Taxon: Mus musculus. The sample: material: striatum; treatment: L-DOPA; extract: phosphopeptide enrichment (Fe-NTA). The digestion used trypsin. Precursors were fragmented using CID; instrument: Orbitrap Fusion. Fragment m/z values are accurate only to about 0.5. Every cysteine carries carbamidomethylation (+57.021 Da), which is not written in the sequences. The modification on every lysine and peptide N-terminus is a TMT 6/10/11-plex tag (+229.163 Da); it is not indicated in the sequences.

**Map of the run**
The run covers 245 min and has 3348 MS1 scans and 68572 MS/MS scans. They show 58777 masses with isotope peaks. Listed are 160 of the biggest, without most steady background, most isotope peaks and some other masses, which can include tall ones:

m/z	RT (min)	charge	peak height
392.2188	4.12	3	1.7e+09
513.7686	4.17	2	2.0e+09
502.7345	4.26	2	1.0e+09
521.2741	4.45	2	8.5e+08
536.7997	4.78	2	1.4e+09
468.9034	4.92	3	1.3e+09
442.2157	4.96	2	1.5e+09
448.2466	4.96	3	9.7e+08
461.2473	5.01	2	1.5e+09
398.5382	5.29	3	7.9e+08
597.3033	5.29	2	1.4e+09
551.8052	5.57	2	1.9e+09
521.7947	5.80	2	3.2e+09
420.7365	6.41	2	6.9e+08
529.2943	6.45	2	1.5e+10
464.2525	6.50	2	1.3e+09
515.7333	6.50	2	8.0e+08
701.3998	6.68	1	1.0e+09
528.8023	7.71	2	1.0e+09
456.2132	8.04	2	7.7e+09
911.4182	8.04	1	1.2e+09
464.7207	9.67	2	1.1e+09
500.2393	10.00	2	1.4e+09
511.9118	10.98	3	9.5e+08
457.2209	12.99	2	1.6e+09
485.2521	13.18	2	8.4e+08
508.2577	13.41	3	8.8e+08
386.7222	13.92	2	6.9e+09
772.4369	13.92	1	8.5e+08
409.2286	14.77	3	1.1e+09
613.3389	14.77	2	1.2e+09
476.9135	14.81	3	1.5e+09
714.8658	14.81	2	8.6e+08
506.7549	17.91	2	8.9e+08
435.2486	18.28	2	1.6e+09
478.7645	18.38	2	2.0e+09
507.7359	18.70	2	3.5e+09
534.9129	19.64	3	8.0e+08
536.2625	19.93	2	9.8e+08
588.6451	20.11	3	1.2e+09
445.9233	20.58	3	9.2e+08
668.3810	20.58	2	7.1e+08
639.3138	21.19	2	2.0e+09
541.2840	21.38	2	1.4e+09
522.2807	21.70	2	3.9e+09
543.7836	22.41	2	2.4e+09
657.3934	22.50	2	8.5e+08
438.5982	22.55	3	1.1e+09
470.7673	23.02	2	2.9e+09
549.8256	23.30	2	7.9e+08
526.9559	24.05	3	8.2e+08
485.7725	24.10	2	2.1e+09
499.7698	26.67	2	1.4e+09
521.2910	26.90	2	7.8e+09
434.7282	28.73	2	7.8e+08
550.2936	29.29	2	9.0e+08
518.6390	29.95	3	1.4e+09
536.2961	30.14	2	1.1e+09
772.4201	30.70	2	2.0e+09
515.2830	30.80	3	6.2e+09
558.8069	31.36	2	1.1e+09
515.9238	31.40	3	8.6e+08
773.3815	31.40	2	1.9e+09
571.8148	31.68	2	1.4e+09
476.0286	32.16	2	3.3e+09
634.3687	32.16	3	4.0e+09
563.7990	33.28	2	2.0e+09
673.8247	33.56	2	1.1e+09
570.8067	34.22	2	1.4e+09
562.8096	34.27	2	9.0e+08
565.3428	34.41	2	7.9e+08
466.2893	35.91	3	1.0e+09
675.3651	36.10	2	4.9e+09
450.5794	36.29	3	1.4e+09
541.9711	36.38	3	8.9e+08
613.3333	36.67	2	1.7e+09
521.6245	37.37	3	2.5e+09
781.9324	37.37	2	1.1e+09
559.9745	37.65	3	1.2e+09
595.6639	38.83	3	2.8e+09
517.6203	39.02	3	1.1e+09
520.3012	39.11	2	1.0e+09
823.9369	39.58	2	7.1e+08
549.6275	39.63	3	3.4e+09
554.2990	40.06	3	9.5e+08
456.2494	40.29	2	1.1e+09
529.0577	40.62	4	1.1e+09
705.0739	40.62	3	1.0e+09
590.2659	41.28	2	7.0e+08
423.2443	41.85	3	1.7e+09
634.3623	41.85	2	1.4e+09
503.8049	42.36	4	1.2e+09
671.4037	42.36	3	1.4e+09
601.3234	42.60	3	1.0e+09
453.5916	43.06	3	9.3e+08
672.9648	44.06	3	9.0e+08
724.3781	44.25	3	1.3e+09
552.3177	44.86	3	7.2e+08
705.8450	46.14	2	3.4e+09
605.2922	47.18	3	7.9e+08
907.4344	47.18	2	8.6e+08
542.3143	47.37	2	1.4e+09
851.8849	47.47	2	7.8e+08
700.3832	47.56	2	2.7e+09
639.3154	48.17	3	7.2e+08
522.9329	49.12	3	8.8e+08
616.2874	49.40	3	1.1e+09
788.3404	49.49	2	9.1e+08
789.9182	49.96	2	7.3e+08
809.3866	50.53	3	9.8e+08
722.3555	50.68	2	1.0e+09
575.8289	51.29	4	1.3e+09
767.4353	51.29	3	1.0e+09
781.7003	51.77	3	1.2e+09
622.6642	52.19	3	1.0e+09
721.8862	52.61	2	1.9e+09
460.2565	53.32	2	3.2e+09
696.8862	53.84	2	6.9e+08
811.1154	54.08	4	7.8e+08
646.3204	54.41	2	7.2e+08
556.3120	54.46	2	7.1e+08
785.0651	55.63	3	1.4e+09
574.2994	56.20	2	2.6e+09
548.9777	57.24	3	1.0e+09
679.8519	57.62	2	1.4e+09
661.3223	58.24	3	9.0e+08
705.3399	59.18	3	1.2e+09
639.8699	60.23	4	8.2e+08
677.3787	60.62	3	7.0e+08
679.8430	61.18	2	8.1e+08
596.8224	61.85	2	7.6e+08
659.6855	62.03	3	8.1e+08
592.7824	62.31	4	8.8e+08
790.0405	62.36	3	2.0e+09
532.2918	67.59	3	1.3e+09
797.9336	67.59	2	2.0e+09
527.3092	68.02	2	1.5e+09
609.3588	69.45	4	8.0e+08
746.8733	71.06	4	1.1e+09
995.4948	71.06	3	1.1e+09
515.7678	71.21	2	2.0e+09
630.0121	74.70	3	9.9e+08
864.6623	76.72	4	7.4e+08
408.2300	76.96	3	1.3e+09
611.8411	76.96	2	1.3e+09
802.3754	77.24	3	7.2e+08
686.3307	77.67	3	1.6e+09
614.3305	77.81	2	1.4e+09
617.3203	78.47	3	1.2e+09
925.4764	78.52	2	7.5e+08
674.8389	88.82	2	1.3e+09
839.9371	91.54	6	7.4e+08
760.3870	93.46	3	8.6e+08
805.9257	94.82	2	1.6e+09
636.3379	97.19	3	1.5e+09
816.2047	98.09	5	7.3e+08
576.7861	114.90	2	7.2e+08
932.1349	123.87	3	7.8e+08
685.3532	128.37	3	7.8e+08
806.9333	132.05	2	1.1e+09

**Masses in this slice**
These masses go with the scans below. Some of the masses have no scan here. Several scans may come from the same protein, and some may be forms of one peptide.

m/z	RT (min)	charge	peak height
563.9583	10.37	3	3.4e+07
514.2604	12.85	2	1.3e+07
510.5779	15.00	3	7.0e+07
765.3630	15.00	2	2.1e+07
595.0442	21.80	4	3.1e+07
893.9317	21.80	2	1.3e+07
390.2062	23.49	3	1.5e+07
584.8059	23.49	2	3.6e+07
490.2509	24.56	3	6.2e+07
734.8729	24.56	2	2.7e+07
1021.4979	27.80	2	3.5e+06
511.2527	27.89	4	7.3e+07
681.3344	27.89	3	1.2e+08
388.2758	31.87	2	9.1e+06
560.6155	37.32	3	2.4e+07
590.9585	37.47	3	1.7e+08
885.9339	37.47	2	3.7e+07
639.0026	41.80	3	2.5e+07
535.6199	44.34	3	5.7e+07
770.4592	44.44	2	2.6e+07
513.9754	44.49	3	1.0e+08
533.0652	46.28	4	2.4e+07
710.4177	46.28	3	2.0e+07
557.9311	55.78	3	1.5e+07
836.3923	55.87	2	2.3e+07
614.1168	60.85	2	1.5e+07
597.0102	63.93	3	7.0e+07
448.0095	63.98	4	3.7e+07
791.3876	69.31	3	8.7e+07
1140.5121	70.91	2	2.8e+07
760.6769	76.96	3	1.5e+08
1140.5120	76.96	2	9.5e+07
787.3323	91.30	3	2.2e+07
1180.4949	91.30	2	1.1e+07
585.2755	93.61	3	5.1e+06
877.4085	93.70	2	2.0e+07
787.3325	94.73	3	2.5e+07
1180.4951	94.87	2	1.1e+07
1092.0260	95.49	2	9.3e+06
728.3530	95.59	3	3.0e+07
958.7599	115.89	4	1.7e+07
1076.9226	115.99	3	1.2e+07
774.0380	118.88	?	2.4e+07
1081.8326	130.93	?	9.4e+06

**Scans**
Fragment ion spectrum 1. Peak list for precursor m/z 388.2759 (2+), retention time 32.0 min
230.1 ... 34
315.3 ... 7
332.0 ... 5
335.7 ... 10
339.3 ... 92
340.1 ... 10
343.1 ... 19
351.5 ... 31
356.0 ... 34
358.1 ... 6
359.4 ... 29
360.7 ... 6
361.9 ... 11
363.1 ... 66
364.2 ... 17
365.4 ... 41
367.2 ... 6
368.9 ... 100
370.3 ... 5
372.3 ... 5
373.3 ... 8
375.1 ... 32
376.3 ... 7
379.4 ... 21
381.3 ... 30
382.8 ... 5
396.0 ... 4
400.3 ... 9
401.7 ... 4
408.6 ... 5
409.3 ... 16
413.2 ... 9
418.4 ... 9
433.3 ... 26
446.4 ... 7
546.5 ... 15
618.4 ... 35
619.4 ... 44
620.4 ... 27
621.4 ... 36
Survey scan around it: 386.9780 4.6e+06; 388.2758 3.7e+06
Explained peaks: none
Rank 1: unassigned

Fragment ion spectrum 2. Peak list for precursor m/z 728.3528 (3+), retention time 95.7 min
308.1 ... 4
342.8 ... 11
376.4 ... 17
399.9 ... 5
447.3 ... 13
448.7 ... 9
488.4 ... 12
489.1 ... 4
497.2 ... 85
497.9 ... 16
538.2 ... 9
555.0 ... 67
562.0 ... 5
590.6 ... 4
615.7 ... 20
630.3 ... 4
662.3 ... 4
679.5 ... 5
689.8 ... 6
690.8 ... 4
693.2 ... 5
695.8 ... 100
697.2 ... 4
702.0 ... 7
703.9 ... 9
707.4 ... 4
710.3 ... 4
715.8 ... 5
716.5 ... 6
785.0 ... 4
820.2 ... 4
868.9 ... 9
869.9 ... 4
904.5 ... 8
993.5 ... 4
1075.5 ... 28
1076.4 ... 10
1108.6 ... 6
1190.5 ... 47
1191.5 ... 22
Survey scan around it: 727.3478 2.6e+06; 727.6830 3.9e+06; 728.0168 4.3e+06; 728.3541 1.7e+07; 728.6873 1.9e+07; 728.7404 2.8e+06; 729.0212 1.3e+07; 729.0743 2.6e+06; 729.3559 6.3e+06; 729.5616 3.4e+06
Explained peaks:
376.4 → y1 +K
447.3 → y2 +A
308.1 → y4^2+ +PA
993.5 → y7 +PNS(ph)
497.2 → y7^2+
1108.6 → y8 +D
555.0 → y8^2+
1075.5 → b7
538.2 → b7^2+
1190.5 → b8 +D
868.9 → b13^2+
904.5 → b14^2+ +A
342.8 → y5-H3PO4^2+
399.9 → y6-H3PO4^2+
488.4 → y7-H2O^2+
820.2 → b13-H3PO4^2+
448.7 → y6^2+ or y7-H3PO4^2+
695.8 → p-H3PO4^3+
1076.4 → b7 iso1
1191.5 → b8 iso1
Rank 1: TELCENVDPNS(ph)PAAK - 99%

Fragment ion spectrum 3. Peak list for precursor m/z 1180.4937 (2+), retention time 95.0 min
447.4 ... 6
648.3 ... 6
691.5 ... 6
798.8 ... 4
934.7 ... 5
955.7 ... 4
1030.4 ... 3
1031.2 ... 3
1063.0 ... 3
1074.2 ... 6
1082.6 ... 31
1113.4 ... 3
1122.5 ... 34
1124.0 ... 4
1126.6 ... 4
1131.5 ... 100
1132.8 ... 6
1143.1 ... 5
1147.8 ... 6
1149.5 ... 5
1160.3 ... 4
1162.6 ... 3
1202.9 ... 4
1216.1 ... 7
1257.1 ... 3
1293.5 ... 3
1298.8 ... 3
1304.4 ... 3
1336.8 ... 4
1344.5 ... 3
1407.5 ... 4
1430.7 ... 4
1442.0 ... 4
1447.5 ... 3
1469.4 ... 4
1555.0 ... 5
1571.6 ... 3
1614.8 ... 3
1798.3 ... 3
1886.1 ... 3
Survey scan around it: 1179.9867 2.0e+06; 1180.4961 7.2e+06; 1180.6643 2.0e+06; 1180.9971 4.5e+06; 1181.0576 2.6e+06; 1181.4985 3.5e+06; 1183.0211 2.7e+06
Explained peaks:
447.4 → y2 +AK
691.5 → y4 +ED
1149.5 → y8
648.3 → b4
1030.4 → b7 +S(ph)TN
1614.8 → y12-H3PO4
1113.4 → b8-H3PO4
1407.5 → b10-H2O
1571.6 → b12-H3PO4
1131.5 → p-H3PO4^2+
Rank 1: ESSDS(ph)TNT(ph)TIEDEDAK - 55% / ESSDS(ph)T(ph)NTTIEDEDAK - 20% / ESSDST(ph)NT(ph)TIEDEDAK - 15%
The site of the modification is ambiguous.

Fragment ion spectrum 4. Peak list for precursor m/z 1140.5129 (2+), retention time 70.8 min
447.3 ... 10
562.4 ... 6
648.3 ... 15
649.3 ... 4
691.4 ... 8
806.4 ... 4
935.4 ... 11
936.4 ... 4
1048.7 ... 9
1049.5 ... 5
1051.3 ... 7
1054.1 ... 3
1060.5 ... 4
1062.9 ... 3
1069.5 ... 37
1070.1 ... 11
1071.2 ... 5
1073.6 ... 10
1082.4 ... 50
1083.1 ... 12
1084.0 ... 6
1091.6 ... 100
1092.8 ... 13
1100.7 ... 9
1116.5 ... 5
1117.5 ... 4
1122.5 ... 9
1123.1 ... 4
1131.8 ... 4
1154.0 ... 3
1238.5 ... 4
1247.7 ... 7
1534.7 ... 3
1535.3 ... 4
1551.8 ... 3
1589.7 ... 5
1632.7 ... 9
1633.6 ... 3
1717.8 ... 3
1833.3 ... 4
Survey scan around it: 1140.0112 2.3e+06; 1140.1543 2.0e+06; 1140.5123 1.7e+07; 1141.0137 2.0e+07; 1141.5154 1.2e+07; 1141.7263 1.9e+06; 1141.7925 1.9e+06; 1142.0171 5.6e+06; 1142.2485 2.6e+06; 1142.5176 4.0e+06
Explained peaks:
447.3 → y2 +AK
562.4 → y3 +D
691.4 → y4 +E
806.4 → y5 +D
935.4 → y6 +E
1048.7 → y7 +I
1632.7 → y12
648.3 → b4
1589.7 → b12
1534.7 → y12-H3PO4
1247.7 → b10-H3PO4
1091.6 → p-H3PO4^2+
649.3 → b4 iso1
936.4 → y6 iso1
1049.5 → y7 iso1
1633.6 → y12 iso1
Rank 1: ESSDSTNTT(ph)IEDEDAK - 75% / ESSDS(ph)TNTTIEDEDAK - 10% / ESSDST(ph)NTTIEDEDAK - 10% / ESSDSTNT(ph)TIEDEDAK - 5%
The site of the modification is ambiguous.

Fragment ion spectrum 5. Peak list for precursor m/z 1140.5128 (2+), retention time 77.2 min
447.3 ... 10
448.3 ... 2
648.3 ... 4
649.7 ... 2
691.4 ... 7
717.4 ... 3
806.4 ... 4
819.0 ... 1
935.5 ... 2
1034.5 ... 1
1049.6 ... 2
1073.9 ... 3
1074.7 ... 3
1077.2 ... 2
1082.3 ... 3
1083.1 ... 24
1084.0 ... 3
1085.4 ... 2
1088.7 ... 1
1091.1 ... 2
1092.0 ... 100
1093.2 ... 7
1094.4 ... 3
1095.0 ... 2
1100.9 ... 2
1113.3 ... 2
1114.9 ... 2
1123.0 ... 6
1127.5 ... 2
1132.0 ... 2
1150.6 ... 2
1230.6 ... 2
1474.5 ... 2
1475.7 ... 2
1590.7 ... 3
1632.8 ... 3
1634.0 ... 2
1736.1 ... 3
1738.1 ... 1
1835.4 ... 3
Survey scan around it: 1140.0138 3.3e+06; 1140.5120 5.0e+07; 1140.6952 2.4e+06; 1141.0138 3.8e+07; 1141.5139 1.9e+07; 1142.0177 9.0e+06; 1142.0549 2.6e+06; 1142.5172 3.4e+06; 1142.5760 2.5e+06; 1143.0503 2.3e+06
Explained peaks:
447.3 → y2 +AK
691.4 → y4 +ED
806.4 → y5 +D
935.5 → y6 +E
1632.8 → y12
648.3 → b4
717.4 → b5-H2O
1034.5 → b8-NH3
1092.0 → p-H3PO4^2+
448.3 → y2 iso1
1634.0 → y12 iso1
Rank 1: ESSDSTNTT(ph)IEDEDAK - 30% / ESSDS(ph)TNTTIEDEDAK - 30% / ESSDST(ph)NTTIEDEDAK - 15% / ESSDSTNT(ph)TIEDEDAK - 10%
The site of the modification is ambiguous.

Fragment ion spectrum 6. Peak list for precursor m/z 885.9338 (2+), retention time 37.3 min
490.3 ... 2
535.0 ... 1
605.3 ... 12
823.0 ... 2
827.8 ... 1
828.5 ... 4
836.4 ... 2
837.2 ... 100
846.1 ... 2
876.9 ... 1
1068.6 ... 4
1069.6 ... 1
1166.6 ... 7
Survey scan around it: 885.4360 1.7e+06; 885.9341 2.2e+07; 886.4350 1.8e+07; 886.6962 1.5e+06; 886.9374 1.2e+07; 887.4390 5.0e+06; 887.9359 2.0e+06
Explained peaks:
1166.6 → y7
605.3 → b3 +MED
1068.6 → y7-H3PO4
837.2 → p-H3PO4^2+
Rank 1: MEDPQRS(ph)QNK - 90%

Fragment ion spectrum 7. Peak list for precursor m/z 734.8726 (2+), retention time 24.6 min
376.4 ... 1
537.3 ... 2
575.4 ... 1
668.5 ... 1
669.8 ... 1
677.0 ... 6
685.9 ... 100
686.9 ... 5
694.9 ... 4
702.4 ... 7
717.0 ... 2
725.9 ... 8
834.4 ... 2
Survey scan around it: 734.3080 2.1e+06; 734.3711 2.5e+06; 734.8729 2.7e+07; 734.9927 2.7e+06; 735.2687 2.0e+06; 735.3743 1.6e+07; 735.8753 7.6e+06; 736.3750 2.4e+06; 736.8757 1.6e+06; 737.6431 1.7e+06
Explained peaks:
376.4 → y1 +K
575.4 → y3 +QA
537.3 → b3-H3PO4
668.5 → b4-H3PO4
685.9 → p-H3PO4^2+
725.9 → p-H2O^2+
Rank 1: THS(ph)MQQAK - 65% / T(ph)HSMQQAK - 35%
The site of the modification is ambiguous.

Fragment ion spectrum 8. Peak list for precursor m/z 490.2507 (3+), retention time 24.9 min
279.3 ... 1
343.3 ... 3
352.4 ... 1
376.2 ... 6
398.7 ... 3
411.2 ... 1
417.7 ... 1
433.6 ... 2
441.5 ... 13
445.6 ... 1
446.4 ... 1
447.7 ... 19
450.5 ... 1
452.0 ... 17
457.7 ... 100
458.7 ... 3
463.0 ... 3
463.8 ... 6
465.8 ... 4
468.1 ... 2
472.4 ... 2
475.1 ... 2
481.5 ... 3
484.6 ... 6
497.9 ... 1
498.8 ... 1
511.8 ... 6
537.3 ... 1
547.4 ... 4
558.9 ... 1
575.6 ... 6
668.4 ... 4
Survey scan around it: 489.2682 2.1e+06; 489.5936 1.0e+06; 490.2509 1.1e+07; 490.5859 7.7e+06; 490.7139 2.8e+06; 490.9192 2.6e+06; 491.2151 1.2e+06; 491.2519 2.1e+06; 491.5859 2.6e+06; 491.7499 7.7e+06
Explained peaks:
376.2 → y1 +K
575.6 → y3 +QA
447.7 → b5^2+
511.8 → b6^2+ +Q
547.4 → b7^2+ +A
668.4 → b4-H3PO4
398.7 → b5-H3PO4^2+
463.0 → b6-H3PO4^2+
457.7 → p-H3PO4^3+
Rank 1: THS(ph)MQQAK - 55% / T(ph)HSMQQAK - 45%
The site of the modification is ambiguous.

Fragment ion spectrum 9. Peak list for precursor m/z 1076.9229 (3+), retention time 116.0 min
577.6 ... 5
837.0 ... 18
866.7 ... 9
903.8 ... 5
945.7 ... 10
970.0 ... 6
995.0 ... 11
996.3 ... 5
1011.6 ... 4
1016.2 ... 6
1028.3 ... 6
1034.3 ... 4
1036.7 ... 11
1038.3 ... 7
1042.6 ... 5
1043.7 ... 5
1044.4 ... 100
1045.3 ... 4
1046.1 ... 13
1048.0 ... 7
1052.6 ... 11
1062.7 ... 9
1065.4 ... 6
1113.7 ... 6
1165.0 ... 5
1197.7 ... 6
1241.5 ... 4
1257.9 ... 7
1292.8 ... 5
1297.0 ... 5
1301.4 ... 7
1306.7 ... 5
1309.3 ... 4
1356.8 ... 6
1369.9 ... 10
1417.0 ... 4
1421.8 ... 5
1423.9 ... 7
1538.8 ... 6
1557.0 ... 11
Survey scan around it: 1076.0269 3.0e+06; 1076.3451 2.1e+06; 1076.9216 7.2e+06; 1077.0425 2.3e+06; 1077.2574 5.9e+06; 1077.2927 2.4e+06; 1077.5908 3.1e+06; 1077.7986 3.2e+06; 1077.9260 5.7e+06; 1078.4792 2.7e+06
Explained peaks:
837.0 → y8^2+
995.0 → y11^2+ +ISD
1052.6 → y12^2+ +D
1292.8 → y16^2+
1241.5 → b9
1557.0 → b12 +ISD
1306.7 → b17^2+
1257.9 → b17-H3PO4^2+
1044.4 → p-H3PO4^3+
Rank 1: NLTSSS(ph)LNDISDKPEKDQLK - 25% / NLTSS(ph)SLNDISDKPEKDQLK - 25% / NLTS(ph)SSLNDISDKPEKDQLK - 15% / NLTSSSLNDIS(ph)DKPEKDQLK - 10%
The site of the modification is ambiguous.

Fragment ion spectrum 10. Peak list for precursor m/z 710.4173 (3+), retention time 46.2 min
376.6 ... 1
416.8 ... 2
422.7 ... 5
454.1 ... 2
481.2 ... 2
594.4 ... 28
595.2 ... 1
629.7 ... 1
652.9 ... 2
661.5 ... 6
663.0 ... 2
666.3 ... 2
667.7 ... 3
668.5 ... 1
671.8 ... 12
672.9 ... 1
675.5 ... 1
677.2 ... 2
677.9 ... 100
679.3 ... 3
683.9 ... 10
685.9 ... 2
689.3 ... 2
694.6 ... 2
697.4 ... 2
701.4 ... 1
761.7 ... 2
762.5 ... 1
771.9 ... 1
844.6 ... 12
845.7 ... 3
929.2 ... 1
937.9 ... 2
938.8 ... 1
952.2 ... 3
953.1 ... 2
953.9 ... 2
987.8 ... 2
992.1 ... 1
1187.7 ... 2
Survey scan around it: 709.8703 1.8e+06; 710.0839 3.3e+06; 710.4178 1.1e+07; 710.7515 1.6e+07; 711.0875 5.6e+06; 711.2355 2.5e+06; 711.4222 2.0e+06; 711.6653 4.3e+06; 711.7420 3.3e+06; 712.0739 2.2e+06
Explained peaks:
416.8 → y3^2+ +VKK
481.2 → y4^2+ +E
1187.7 → y6 +PE
594.4 → y6^2+
679.3 → y8-H3PO4^2+
844.6 → b4-H3PO4
422.7 → b4-H3PO4^2+
677.9 → p-H3PO4^3+
845.7 → b4-H3PO4 iso1
Rank 1: KSST(ph)PEEVKK - 90%

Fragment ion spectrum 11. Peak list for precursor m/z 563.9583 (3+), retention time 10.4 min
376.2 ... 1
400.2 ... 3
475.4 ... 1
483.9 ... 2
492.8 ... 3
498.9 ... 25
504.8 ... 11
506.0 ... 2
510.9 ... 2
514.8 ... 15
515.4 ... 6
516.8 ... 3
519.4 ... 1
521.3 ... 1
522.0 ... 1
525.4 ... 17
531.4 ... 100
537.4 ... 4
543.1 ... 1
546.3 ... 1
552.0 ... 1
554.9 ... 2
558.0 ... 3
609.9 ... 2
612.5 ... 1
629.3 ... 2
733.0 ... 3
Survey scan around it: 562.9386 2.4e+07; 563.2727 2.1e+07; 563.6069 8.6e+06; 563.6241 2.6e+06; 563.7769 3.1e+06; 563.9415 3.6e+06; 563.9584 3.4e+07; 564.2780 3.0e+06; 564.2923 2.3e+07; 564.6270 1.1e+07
Explained peaks:
629.3 → b3 +RRS
525.4 → b2-NH3
400.2 → b5-H3PO4^2+
558.0 → p-H2O^3+
Rank 1: RRSST(ph)T(ph)HVK - 25% / RRSS(ph)TT(ph)HVK - 20% / RRS(ph)STT(ph)HVK - 15% / RRSS(ph)T(ph)THVK - 5%
The site of the modification is ambiguous.

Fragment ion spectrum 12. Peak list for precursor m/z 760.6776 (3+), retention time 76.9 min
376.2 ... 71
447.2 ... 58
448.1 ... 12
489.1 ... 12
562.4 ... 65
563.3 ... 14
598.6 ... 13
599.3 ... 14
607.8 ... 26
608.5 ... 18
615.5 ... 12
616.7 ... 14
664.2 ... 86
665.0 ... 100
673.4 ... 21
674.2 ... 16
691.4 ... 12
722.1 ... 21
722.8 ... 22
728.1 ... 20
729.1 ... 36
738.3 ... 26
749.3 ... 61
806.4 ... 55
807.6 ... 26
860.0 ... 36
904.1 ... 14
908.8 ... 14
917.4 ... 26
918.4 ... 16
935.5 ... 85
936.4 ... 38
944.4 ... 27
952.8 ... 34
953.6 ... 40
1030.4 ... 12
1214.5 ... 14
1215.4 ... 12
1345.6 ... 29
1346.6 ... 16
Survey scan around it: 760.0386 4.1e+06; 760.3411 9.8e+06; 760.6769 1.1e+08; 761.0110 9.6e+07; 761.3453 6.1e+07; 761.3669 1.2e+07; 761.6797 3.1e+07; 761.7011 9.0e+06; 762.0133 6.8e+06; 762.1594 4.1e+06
Explained peaks:
376.2 → y1 +K
447.2 → y2 +A
562.4 → y3 +D
691.4 → y4 +E
806.4 → y5 +D
935.5 → y6 +E
1030.4 → b7
1345.6 → b10 +TTI
860.0 → b13^2+ +EDE
952.8 → b15^2+ +DA
1214.5 → b9-H2O
607.8 → b9-H2O^2+
664.2 → b10-H2O^2+
904.1 → b15-H3PO4^2+
616.7 → b9^2+ or y9-H2O^2+
673.4 → b10^2+ or y4-H2O
908.8 → b14-H2O^2+ or b14-NH3^2+
917.4 → b14^2+ or y6-H2O
728.1 → p-H3PO4^3+
448.1 → y2 iso1
563.3 → y3 iso1
936.4 → y6 iso1
1215.4 → b9-H2O iso1
1346.6 → b10 iso1
Rank 1: ES(ph)SDSTNTTIEDEDAK - 75% / ESS(ph)DSTNTTIEDEDAK - 10% / ESSDS(ph)TNTTIEDEDAK - 10%
The site of the modification is ambiguous.

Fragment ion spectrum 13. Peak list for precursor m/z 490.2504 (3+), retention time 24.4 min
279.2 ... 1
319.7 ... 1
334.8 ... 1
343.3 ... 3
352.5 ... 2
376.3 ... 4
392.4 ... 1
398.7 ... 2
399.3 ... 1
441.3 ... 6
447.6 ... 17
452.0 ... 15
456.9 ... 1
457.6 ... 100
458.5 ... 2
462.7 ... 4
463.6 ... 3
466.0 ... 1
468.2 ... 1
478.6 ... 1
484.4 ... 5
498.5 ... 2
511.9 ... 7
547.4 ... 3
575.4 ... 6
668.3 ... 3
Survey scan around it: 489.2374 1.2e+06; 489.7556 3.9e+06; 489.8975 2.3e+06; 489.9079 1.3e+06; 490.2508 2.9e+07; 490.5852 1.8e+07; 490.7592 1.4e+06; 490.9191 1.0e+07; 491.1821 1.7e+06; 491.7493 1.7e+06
Explained peaks:
376.3 → y1 +K
575.4 → y3 +QA
511.9 → b6^2+
547.4 → b7^2+ +A
452.0 → y6-H3PO4^2+
668.3 → b4-H3PO4
398.7 → b5-H3PO4^2+
462.7 → b6-H3PO4^2+
447.6 → b5^2+ or y2
457.6 → p-H3PO4^3+
484.4 → p-H2O^3+
Rank 1: THS(ph)MQQAK - 85% / T(ph)HSMQQAK - 15%
The site of the modification is ambiguous.

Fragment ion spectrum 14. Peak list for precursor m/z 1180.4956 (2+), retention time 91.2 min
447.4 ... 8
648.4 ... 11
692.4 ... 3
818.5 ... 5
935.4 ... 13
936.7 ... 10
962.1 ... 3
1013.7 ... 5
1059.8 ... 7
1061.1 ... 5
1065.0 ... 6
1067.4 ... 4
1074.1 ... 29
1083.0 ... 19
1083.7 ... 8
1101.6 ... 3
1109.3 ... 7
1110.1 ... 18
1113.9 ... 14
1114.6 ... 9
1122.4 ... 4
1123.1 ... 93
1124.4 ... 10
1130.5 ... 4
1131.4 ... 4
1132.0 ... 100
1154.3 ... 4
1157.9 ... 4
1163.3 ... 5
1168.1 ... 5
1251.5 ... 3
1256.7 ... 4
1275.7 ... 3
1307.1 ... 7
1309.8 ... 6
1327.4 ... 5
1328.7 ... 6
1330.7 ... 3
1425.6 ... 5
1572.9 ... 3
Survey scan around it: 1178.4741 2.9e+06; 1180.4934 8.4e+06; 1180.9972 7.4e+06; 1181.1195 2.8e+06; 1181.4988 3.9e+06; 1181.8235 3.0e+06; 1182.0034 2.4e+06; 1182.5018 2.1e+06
Explained peaks:
447.4 → y2 +AK
935.4 → y6
1330.7 → y9 +TT(ph)I
648.4 → b4
1425.6 → b10
818.5 → b6-H3PO4
1114.6 → b8-NH3
1327.4 → b10-H3PO4
Rank 1: ESSDS(ph)TNTT(ph)IEDEDAK - 25% / ESSDS(ph)TNT(ph)TIEDEDAK - 20% / ESSDST(ph)NTT(ph)IEDEDAK - 15% / ESSDST(ph)NT(ph)TIEDEDAK - 10%
The site of the modification is ambiguous.

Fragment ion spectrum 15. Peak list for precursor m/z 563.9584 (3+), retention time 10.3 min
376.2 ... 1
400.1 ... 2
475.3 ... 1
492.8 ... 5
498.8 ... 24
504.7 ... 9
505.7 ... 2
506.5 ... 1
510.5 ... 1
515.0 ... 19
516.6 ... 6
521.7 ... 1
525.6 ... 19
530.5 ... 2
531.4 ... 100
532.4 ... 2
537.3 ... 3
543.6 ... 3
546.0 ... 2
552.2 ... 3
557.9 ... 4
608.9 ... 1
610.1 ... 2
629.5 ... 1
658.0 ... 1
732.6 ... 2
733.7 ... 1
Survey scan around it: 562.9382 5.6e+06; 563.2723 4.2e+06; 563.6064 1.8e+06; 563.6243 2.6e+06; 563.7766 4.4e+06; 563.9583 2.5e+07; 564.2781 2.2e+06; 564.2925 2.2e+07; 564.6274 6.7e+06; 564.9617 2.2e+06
Explained peaks:
525.6 → y7-H3PO4^2+
400.1 → b5-H3PO4^2+
Rank 1: RRSST(ph)T(ph)HVK - 15% / RRSS(ph)TT(ph)HVK - 15% / SPEDT(ph)YRGVK - 10% / RRS(ph)STT(ph)HVK - 10%

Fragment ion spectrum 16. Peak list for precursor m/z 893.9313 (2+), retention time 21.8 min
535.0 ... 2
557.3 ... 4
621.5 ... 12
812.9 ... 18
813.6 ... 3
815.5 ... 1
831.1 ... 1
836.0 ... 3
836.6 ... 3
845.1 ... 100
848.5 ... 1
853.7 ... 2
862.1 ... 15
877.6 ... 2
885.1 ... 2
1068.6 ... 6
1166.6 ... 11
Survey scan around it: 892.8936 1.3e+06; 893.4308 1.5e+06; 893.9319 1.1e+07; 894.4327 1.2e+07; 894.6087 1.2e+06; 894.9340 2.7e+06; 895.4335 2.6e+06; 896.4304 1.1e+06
Explained peaks:
1166.6 → y7
621.5 → b3 +M(ox)ED
1068.6 → y7-H3PO4
535.0 → y7-H3PO4^2+
845.1 → p-H3PO4^2+
Rank 1: M(ox)EDPQRS(ph)QNK - 60%

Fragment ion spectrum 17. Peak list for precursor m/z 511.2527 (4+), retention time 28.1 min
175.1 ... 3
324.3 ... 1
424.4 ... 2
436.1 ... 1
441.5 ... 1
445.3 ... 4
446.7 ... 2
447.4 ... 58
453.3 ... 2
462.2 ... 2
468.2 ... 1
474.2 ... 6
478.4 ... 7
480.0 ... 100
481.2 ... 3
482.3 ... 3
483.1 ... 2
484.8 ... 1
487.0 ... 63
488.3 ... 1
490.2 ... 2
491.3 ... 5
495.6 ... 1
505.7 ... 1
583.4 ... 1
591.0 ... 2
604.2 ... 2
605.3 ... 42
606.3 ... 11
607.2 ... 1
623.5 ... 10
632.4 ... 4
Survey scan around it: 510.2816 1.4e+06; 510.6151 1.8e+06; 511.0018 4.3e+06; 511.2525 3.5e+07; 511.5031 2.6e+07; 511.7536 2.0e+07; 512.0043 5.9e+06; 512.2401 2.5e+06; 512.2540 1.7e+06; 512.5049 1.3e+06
Explained peaks:
175.1 → y1 +R
445.3 → y5^2+
605.3 → b3 +MED
623.5 → b11^3+
632.4 → b8-H2O^2+
462.2 → a2
447.4 → y9-H3PO4^3+ or y8^3+
480.0 → y9^3+ or y6-H3PO4^2+
487.0 → p-H3PO4^4+
606.3 → b3 iso1
Rank 1: MEDPQRS(ph)QNKDR - 99%

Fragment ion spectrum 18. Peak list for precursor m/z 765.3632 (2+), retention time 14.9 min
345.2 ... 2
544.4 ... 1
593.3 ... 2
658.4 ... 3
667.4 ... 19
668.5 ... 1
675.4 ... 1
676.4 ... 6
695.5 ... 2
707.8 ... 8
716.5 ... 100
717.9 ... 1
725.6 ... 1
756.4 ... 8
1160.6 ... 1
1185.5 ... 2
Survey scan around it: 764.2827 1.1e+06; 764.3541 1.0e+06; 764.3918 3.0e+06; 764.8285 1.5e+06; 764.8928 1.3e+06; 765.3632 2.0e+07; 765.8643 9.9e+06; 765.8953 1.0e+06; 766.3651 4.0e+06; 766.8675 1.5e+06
Explained peaks:
345.2 → b1 +D
1160.6 → b8-H3PO4
667.4 → y6-H3PO4 or b4-H3PO4
716.5 → p-H3PO4^2+
756.4 → p-H2O^2+
Rank 1: DRS(ph)PIRGS(ph)PR - 90%

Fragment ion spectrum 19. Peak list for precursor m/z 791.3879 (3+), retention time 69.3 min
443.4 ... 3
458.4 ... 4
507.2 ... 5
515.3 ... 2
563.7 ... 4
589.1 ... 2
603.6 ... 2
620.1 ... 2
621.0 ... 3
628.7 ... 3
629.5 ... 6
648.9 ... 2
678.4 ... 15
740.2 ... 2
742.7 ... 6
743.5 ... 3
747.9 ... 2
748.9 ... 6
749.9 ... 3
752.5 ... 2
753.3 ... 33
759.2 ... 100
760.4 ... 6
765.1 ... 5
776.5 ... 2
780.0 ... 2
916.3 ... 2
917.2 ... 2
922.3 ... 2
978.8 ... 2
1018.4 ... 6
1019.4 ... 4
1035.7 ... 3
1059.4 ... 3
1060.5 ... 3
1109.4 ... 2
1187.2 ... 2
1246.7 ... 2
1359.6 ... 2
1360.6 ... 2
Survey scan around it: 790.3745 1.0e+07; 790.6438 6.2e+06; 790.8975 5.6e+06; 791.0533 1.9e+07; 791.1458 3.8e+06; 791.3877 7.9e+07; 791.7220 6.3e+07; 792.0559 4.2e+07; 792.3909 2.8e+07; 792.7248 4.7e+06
Explained peaks:
1018.4 → y8
1359.6 → y11 +LLD
507.2 → b5^2+
563.7 → b6^2+ +L
1035.7 → b14^2+
443.4 → b3-H3PO4
458.4 → b5-H3PO4^2+
628.7 → b8-H3PO4^2+
922.3 → b13-H3PO4^2+
759.2 → p-H3PO4^3+
1019.4 → y8 iso1
1360.6 → y11 iso1
Rank 1: GSS(ph)KDLLDNQSQEEQR - 60% / GS(ph)SKDLLDNQSQEEQR - 35%
The site of the modification is ambiguous.

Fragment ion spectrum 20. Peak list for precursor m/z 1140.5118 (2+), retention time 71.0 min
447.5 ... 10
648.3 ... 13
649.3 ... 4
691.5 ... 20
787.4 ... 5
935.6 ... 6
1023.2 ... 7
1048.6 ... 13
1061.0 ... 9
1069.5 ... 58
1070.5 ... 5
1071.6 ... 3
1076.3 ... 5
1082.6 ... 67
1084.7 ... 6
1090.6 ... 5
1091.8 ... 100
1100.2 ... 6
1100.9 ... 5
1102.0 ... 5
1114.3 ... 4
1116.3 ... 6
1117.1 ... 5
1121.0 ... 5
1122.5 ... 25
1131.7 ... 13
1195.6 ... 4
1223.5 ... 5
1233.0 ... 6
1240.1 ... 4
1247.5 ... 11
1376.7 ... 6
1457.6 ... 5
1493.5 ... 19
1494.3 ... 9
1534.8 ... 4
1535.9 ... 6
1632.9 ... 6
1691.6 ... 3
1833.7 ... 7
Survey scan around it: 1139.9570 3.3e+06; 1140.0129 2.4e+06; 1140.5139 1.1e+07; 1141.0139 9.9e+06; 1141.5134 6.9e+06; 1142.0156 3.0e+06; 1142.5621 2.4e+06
Explained peaks:
447.5 → y2 +AK
691.5 → y4 +ED
935.6 → y6 +ED
1048.6 → y7 +I
1632.9 → y12
648.3 → b4
1833.7 → b14
1534.8 → y12-H3PO4
1247.5 → b10-H3PO4
1376.7 → b11-H3PO4
1457.6 → b11-NH3
787.4 → a5
1091.8 → p-H3PO4^2+
649.3 → b4 iso1
Rank 1: ESSDS(ph)TNTTIEDEDAK - 30% / ESSDST(ph)NTTIEDEDAK - 30% / ESSDSTNTT(ph)IEDEDAK - 20% / ESSDSTNT(ph)TIEDEDAK - 10%
The site of the modification is ambiguous.

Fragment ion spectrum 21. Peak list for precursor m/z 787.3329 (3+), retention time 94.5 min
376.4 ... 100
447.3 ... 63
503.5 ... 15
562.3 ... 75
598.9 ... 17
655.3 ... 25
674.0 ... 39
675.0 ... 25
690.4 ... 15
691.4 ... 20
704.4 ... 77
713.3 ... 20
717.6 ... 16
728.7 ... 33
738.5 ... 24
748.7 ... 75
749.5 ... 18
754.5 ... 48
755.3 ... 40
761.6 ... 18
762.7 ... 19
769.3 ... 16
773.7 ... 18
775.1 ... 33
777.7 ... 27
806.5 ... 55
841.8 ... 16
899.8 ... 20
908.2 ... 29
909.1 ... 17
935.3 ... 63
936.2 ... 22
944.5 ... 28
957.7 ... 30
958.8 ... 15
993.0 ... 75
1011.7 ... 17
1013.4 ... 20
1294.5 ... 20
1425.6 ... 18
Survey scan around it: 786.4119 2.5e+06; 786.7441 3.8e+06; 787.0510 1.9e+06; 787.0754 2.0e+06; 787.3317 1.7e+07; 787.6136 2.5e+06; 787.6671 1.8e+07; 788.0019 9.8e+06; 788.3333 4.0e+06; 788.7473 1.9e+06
Explained peaks:
376.4 → y1 +K
447.3 → y2 +A
562.3 → y3 +D
691.4 → y4 +E
806.5 → y5 +D
935.3 → y6 +E
1425.6 → b10
713.3 → b10^2+
777.7 → b11^2+ +E
899.8 → b13^2+ +DE
957.7 → b14^2+ +D
993.0 → b15^2+ +A
1294.5 → b9-H2O
704.4 → b10-H2O^2+
728.7 → b11-H3PO4^2+
754.5 → p-H3PO4^3+
936.2 → y6 iso1
Rank 1: ES(ph)S(ph)DSTNTTIEDEDAK - 15% / ESSDS(ph)TNT(ph)TIEDEDAK - 10% / ES(ph)SDSTNT(ph)TIEDEDAK - 10% / ESSDS(ph)T(ph)NTTIEDEDAK - 5%
The site of the modification is ambiguous.

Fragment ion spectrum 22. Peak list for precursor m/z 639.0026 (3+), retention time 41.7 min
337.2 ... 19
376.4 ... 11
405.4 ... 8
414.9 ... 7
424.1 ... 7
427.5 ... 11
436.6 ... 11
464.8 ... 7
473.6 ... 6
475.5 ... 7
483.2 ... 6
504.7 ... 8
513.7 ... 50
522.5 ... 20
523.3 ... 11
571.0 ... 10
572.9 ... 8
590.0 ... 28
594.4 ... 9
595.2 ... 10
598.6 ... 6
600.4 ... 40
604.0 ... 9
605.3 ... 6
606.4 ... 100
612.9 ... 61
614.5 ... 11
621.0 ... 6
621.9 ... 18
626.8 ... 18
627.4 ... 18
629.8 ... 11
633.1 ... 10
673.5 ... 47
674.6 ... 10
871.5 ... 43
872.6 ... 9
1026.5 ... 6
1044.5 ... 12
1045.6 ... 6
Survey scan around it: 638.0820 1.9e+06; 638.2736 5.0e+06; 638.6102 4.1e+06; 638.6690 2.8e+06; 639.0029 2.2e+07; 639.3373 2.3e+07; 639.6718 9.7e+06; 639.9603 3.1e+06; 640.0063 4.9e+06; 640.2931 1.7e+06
Explained peaks:
376.4 → y1 +K
475.5 → y2 +V
673.5 → y4 +PT
337.2 → y4^2+
871.5 → y6 +PT
436.6 → y6^2+
414.9 → b5^2+
1044.5 → b7 +SE
427.5 → y6-H2O^2+
1026.5 → b7-H2O
473.6 → b7-H3PO4^2+
513.7 → b7-H2O^2+
522.5 → b8-H3PO4^2+
572.9 → b9-H3PO4^2+
612.9 → b9-H2O^2+
606.4 → p-H3PO4^3+
633.1 → p-H2O^3+
674.6 → y4 iso1
872.6 → y6 iso1
1045.6 → b7 iso1
Rank 1: RS(ph)STSSEPTPTVK - 60% / RSSTS(ph)SEPTPTVK - 15% / RSS(ph)TSSEPTPTVK - 10% / RSST(ph)SSEPTPTVK - 10%
The site of the modification is ambiguous.

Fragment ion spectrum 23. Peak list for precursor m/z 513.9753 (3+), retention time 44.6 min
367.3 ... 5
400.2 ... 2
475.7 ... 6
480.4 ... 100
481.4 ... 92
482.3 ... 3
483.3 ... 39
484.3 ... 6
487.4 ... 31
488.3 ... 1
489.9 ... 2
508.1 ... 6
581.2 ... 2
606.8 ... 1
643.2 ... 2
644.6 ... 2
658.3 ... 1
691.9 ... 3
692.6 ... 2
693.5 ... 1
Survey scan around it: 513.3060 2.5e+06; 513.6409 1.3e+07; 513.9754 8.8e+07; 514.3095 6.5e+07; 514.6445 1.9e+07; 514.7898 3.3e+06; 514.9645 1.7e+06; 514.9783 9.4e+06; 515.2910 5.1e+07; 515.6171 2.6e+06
Explained peaks:
367.3 → y2^2+ +KK
480.4 → y4^2+ +PE
483.3 → b3-H3PO4
508.1 → p-H2O^3+
484.3 → b3-H3PO4 iso1
Rank 1: AVT(ph)PEKK - 85%

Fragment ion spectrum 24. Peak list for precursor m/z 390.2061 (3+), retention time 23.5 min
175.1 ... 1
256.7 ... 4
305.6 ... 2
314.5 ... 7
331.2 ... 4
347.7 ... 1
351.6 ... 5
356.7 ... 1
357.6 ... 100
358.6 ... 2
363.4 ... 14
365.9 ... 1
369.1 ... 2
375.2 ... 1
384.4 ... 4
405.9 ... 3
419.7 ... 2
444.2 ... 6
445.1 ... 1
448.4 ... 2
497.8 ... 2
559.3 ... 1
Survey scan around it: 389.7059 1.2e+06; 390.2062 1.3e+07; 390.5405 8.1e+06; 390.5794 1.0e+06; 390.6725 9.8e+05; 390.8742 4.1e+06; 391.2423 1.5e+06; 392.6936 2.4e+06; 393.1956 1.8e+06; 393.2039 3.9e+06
Explained peaks:
331.2 → y3 +GVR
444.2 → y4 +I
363.4 → b4^2+
419.7 → b5^2+ +I
256.7 → b3-H3PO4^2+
357.6 → p-H3PO4^3+
384.4 → p-H2O^3+
445.1 → y4 iso1
Rank 1: RGS(ph)DIGVR - 90% / S(ph)NVDLRR - 5%
More than one sequence is compatible with the scan.

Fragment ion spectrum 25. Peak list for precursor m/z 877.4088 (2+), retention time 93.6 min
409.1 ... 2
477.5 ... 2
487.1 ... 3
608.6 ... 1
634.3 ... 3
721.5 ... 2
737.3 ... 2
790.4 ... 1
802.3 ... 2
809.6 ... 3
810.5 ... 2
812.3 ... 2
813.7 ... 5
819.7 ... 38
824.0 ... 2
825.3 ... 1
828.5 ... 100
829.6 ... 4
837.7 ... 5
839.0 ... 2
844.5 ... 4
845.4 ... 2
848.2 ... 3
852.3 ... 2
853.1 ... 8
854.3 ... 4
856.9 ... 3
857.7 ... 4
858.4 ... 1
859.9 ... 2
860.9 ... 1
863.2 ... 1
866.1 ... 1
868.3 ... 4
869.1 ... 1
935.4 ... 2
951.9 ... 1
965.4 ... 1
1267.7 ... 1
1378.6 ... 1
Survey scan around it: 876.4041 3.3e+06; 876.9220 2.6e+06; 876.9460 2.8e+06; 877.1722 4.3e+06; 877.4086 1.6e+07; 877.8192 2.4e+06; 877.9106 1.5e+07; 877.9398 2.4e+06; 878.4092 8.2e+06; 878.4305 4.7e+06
Explained peaks:
487.1 → b2 +QE
721.5 → b4 +FS
935.4 → y6-H3PO4
790.4 → b5-H3PO4
828.5 → p-H3PO4^2+
868.3 → p-H2O^2+
Rank 1: QEFSS(ph)EEMTK - 95% / QEFS(ph)SEEMTK - 5%
The site of the modification is ambiguous.

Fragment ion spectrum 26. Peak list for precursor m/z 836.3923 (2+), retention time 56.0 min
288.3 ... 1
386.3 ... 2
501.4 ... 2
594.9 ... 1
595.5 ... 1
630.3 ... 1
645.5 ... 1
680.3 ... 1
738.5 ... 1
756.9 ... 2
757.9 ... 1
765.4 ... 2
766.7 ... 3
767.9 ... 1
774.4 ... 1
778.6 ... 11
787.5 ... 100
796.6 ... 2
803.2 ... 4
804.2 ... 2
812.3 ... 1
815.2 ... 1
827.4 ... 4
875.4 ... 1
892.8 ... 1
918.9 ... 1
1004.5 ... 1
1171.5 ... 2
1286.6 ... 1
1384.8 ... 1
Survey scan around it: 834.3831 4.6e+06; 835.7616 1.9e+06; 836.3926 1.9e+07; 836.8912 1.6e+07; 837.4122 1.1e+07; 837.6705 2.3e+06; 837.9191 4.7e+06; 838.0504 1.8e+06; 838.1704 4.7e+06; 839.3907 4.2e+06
Explained peaks:
1171.5 → y9
1286.6 → b9-H3PO4
787.5 → p-H3PO4^2+
827.4 → p-H2O^2+
Rank 1: RDS(ph)ETEVEELR - 98%

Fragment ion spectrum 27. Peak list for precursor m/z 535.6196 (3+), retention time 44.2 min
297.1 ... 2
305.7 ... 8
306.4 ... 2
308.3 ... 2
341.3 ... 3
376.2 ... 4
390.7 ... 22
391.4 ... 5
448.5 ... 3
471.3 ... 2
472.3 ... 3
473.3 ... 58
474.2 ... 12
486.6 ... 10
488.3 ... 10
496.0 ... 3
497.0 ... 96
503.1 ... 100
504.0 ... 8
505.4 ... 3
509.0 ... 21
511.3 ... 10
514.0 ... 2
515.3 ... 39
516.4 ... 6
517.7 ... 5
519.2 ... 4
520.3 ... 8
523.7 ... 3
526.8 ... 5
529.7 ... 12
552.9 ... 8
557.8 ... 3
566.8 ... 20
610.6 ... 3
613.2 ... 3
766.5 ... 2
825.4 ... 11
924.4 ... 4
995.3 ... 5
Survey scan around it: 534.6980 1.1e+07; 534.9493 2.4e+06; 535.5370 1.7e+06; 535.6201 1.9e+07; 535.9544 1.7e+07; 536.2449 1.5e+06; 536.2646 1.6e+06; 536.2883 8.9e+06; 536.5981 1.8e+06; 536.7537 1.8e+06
Explained peaks:
376.2 → y1 +K
473.3 → y2 +P
305.7 → y3^2+ +H
341.3 → y4^2+ +A
390.7 → y5^2+ +V
448.5 → y6^2+ +D
497.0 → y7^2+ +P
613.2 → b3 +TTT(ph)
825.4 → b5 +PD
924.4 → b6 +V
995.3 → b7 +A
515.3 → b3-H3PO4
517.7 → b8-H3PO4^2+
488.3 → y7-NH3^2+ or y7-H2O^2+
566.8 → b8^2+ or b9-H3PO4^2+
503.1 → p-H3PO4^3+
529.7 → p-H2O^3+
474.2 → y2 iso1
516.4 → b3-H3PO4 iso1
Rank 1: TTT(ph)PDVAHPK - 65% / T(ph)TTPDVAHPK - 20% / TT(ph)TPDVAHPK - 15%
The site of the modification is ambiguous.

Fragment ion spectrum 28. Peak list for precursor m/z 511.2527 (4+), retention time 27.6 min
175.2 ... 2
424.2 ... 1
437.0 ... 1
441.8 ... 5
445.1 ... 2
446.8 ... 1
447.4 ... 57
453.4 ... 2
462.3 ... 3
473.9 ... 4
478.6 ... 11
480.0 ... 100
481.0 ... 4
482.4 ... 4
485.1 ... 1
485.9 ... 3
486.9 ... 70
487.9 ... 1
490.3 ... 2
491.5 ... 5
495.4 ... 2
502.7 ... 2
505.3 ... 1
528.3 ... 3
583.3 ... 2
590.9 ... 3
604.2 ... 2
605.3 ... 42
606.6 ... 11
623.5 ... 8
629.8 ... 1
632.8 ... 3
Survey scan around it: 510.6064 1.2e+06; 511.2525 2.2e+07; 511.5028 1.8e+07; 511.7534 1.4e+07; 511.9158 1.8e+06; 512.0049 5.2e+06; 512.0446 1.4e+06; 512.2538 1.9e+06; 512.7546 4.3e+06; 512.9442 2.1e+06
Explained peaks:
606.6 → y7^2+
605.3 → b3 +MED
528.3 → b7-H3PO4^2+
590.9 → b11-H3PO4^3+
462.3 → a2
447.4 → y9-H3PO4^3+ or y8^3+
480.0 → y9^3+ or y6-H3PO4^2+
486.9 → p-H3PO4^4+
Rank 1: MEDPQRS(ph)QNKDR - 99%

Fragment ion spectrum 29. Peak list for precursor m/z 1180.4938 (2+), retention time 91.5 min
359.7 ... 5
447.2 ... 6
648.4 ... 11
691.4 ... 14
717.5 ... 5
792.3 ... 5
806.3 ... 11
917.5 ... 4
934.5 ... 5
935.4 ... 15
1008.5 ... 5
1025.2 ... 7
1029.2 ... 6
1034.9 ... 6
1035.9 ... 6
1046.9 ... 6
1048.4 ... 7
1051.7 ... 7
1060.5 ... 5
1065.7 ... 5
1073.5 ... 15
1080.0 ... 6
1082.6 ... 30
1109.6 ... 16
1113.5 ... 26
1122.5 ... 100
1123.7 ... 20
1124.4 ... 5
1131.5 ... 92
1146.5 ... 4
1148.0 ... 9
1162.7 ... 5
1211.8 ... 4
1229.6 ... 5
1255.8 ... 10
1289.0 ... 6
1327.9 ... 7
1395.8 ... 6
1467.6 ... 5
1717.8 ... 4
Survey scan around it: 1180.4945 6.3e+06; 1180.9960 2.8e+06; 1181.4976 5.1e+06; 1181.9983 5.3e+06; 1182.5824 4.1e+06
Explained peaks:
447.2 → y2 +AK
691.4 → y4 +ED
806.3 → y5 +D
935.4 → y6 +E
1048.4 → y7 +I
1229.6 → y8 +T(ph)
648.4 → b4
917.5 → y6-H2O
717.5 → b5-H3PO4
1113.5 → b8-H2O
Rank 1: ESSDS(ph)TNTT(ph)IEDEDAK - 35% / ESSDST(ph)NTT(ph)IEDEDAK - 15% / ESSDS(ph)TNT(ph)TIEDEDAK - 15% / ESSDS(ph)T(ph)NTTIEDEDAK - 10%
The site of the modification is ambiguous.

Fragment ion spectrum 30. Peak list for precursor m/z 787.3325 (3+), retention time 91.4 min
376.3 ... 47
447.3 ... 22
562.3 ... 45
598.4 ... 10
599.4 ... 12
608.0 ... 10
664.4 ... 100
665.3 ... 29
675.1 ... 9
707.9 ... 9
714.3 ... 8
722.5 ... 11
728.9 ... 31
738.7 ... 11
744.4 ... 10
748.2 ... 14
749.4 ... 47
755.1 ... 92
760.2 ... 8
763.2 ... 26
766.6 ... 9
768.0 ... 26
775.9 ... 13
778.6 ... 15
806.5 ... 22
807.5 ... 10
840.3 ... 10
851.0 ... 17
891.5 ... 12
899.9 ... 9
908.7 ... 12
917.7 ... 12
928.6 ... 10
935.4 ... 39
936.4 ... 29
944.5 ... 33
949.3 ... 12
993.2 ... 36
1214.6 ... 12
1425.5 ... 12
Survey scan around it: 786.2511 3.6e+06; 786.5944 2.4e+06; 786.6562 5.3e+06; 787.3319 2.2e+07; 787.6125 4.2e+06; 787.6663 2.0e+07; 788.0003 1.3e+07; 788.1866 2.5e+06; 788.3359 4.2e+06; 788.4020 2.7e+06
Explained peaks:
376.3 → y1 +K
447.3 → y2 +A
562.3 → y3 +D
806.5 → y5 +DE
935.4 → y6 +E
917.7 → y14^2+
1425.5 → b10
899.9 → b13^2+ +EDE
993.2 → b15^2+ +DA
768.0 → y12-H3PO4^2+
608.0 → b9-H3PO4^2+
664.4 → b10-H3PO4^2+
728.9 → b11-H3PO4^2+
851.0 → b13-H3PO4^2+
755.1 → p-H3PO4^3+
807.5 → y5 iso1
936.4 → y6 iso1
Rank 1: ES(ph)SDSTNT(ph)TIEDEDAK - 10% / ES(ph)SDS(ph)TNTTIEDEDAK - 10% / ESS(ph)DSTNT(ph)TIEDEDAK - 10% / ESS(ph)DS(ph)TNTTIEDEDAK - 10%
The site of the modification is ambiguous.

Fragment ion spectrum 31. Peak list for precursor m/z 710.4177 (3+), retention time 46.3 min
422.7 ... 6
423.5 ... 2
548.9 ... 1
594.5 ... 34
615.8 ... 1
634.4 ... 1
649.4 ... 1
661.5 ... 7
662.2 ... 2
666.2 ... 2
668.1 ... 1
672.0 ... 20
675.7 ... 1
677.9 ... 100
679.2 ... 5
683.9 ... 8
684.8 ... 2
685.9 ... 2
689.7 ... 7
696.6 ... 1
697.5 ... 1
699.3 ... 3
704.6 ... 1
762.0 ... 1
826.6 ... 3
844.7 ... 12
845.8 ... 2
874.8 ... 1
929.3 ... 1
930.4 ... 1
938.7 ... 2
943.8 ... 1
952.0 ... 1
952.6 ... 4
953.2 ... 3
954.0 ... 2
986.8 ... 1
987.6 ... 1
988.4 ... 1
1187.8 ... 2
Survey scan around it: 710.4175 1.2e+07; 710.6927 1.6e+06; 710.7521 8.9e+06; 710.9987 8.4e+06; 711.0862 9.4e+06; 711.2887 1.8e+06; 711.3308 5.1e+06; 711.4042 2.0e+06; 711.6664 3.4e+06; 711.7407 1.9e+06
Explained peaks:
594.5 → y6^2+
699.3 → b8^2+
844.7 → b4-H3PO4
422.7 → b4-H3PO4^2+
689.7 → b8-H2O^2+
677.9 → p-H3PO4^3+
845.8 → b4-H3PO4 iso1
Rank 1: KSST(ph)PEEVKK - 95%

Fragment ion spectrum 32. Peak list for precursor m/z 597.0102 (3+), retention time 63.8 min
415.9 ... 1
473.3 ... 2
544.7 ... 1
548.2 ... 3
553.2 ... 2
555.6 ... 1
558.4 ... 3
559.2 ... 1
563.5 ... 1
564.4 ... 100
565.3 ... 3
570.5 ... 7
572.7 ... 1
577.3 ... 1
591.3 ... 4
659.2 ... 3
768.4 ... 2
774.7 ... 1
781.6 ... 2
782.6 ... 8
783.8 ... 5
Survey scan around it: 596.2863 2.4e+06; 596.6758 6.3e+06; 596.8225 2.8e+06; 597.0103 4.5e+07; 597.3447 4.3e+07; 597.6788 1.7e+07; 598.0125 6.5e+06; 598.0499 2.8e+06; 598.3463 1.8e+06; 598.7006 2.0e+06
Explained peaks:
659.2 → b6^2+
564.4 → p-H3PO4^3+
591.3 → p-H2O^3+
Rank 1: RMS(ph)FQKPK - 90%

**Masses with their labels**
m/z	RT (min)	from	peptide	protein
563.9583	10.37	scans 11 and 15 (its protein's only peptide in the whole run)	RRSST(ph)T(ph)HVK (only a guess)	Rerg, if the peptide is right (rests on one peptide)
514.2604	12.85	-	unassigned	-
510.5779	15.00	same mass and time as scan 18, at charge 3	DRS(ph)PIRGS(ph)PR	Ncoa5
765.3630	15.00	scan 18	DRS(ph)PIRGS(ph)PR	Ncoa5
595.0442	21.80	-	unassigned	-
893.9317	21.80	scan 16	M(ox)EDPQRS(ph)QNK (uncertain)	Ngef, if the peptide is right
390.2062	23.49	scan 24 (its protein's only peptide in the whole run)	RGS(ph)DIGVR	Sh3bp5l (rests on one peptide)
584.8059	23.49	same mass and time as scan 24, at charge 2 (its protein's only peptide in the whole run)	RGS(ph)DIGVR	Sh3bp5l (rests on one peptide)
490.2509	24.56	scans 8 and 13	THS(ph)MQQAK (site uncertain)	Oxr1
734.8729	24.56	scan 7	THS(ph)MQQAK (site uncertain)	Oxr1
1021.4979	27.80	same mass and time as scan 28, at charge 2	MEDPQRS(ph)QNKDR	Ngef
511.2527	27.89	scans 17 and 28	MEDPQRS(ph)QNKDR	Ngef
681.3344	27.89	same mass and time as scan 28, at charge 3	MEDPQRS(ph)QNKDR	Ngef
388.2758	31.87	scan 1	unassigned	-
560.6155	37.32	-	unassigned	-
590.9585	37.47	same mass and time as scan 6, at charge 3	MEDPQRS(ph)QNK	Ngef
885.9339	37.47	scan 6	MEDPQRS(ph)QNK	Ngef
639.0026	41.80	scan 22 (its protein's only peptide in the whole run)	RS(ph)STSSEPTPTVK (site uncertain)	Specc1l (rests on one peptide)
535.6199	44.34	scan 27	TTT(ph)PDVAHPK (site uncertain)	Oxr1
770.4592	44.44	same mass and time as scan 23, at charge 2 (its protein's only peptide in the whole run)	AVT(ph)PEKK	Pnma8b (rests on one peptide)
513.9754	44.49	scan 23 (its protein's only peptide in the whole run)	AVT(ph)PEKK	Pnma8b (rests on one peptide)
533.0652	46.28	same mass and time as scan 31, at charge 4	KSST(ph)PEEVKK	Cfl1
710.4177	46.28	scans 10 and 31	KSST(ph)PEEVKK	Cfl1
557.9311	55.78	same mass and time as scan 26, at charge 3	RDS(ph)ETEVEELR	Oxr1
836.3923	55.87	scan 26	RDS(ph)ETEVEELR	Oxr1
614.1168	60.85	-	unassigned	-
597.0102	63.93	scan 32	RMS(ph)FQKPK	Oxr1
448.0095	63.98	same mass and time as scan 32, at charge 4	RMS(ph)FQKPK	Oxr1
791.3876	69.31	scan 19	GSS(ph)KDLLDNQSQEEQR (site uncertain)	Eif4g3
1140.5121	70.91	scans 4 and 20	ESSDSTNTT(ph)IEDEDAK (site uncertain)	Camk2b
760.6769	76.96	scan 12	ES(ph)SDSTNTTIEDEDAK (site uncertain)	Camk2b
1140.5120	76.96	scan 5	ESSDSTNTT(ph)IEDEDAK (site uncertain)	Camk2b
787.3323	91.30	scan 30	ES(ph)SDSTNT(ph)TIEDEDAK (only a guess)	Camk2b, if the peptide is right
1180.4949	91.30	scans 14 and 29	ESSDS(ph)TNTT(ph)IEDEDAK (only a guess)	Camk2b, if the peptide is right
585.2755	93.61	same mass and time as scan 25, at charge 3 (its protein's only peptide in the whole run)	QEFSS(ph)EEMTK (site uncertain)	Vcam1 (rests on one peptide)
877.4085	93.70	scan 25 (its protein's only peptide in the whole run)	QEFSS(ph)EEMTK (site uncertain)	Vcam1 (rests on one peptide)
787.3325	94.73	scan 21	ES(ph)S(ph)DSTNTTIEDEDAK (only a guess)	Camk2b, if the peptide is right
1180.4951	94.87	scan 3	ESSDS(ph)TNT(ph)TIEDEDAK (site uncertain)	Camk2b
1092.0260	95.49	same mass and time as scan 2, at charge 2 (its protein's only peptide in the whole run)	TELCENVDPNS(ph)PAAK	Grm7 (rests on one peptide)
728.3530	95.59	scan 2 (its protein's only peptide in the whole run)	TELCENVDPNS(ph)PAAK	Grm7 (rests on one peptide)
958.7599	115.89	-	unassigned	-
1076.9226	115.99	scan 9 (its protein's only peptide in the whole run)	NLTSSS(ph)LNDISDKPEKDQLK (only a guess)	Slc4a4, if the peptide is right (rests on one peptide)
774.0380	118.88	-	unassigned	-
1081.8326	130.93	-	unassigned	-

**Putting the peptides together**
- Scans 6, 17 and 28: 2 peptides of Ephexin-1 (Ngef, Q8CHT1). These scans cover residues 690-701 of its 710 residues. Scan 16 may belong here too.
- Scans 7, 8, 13, 26, 27 and 32: 4 peptides of Oxidation resistance protein 1 (Oxr1, Q4KMM3). These scans cover residues 88-95, 174-183, 486-496 and 501-508 of its 866 residues.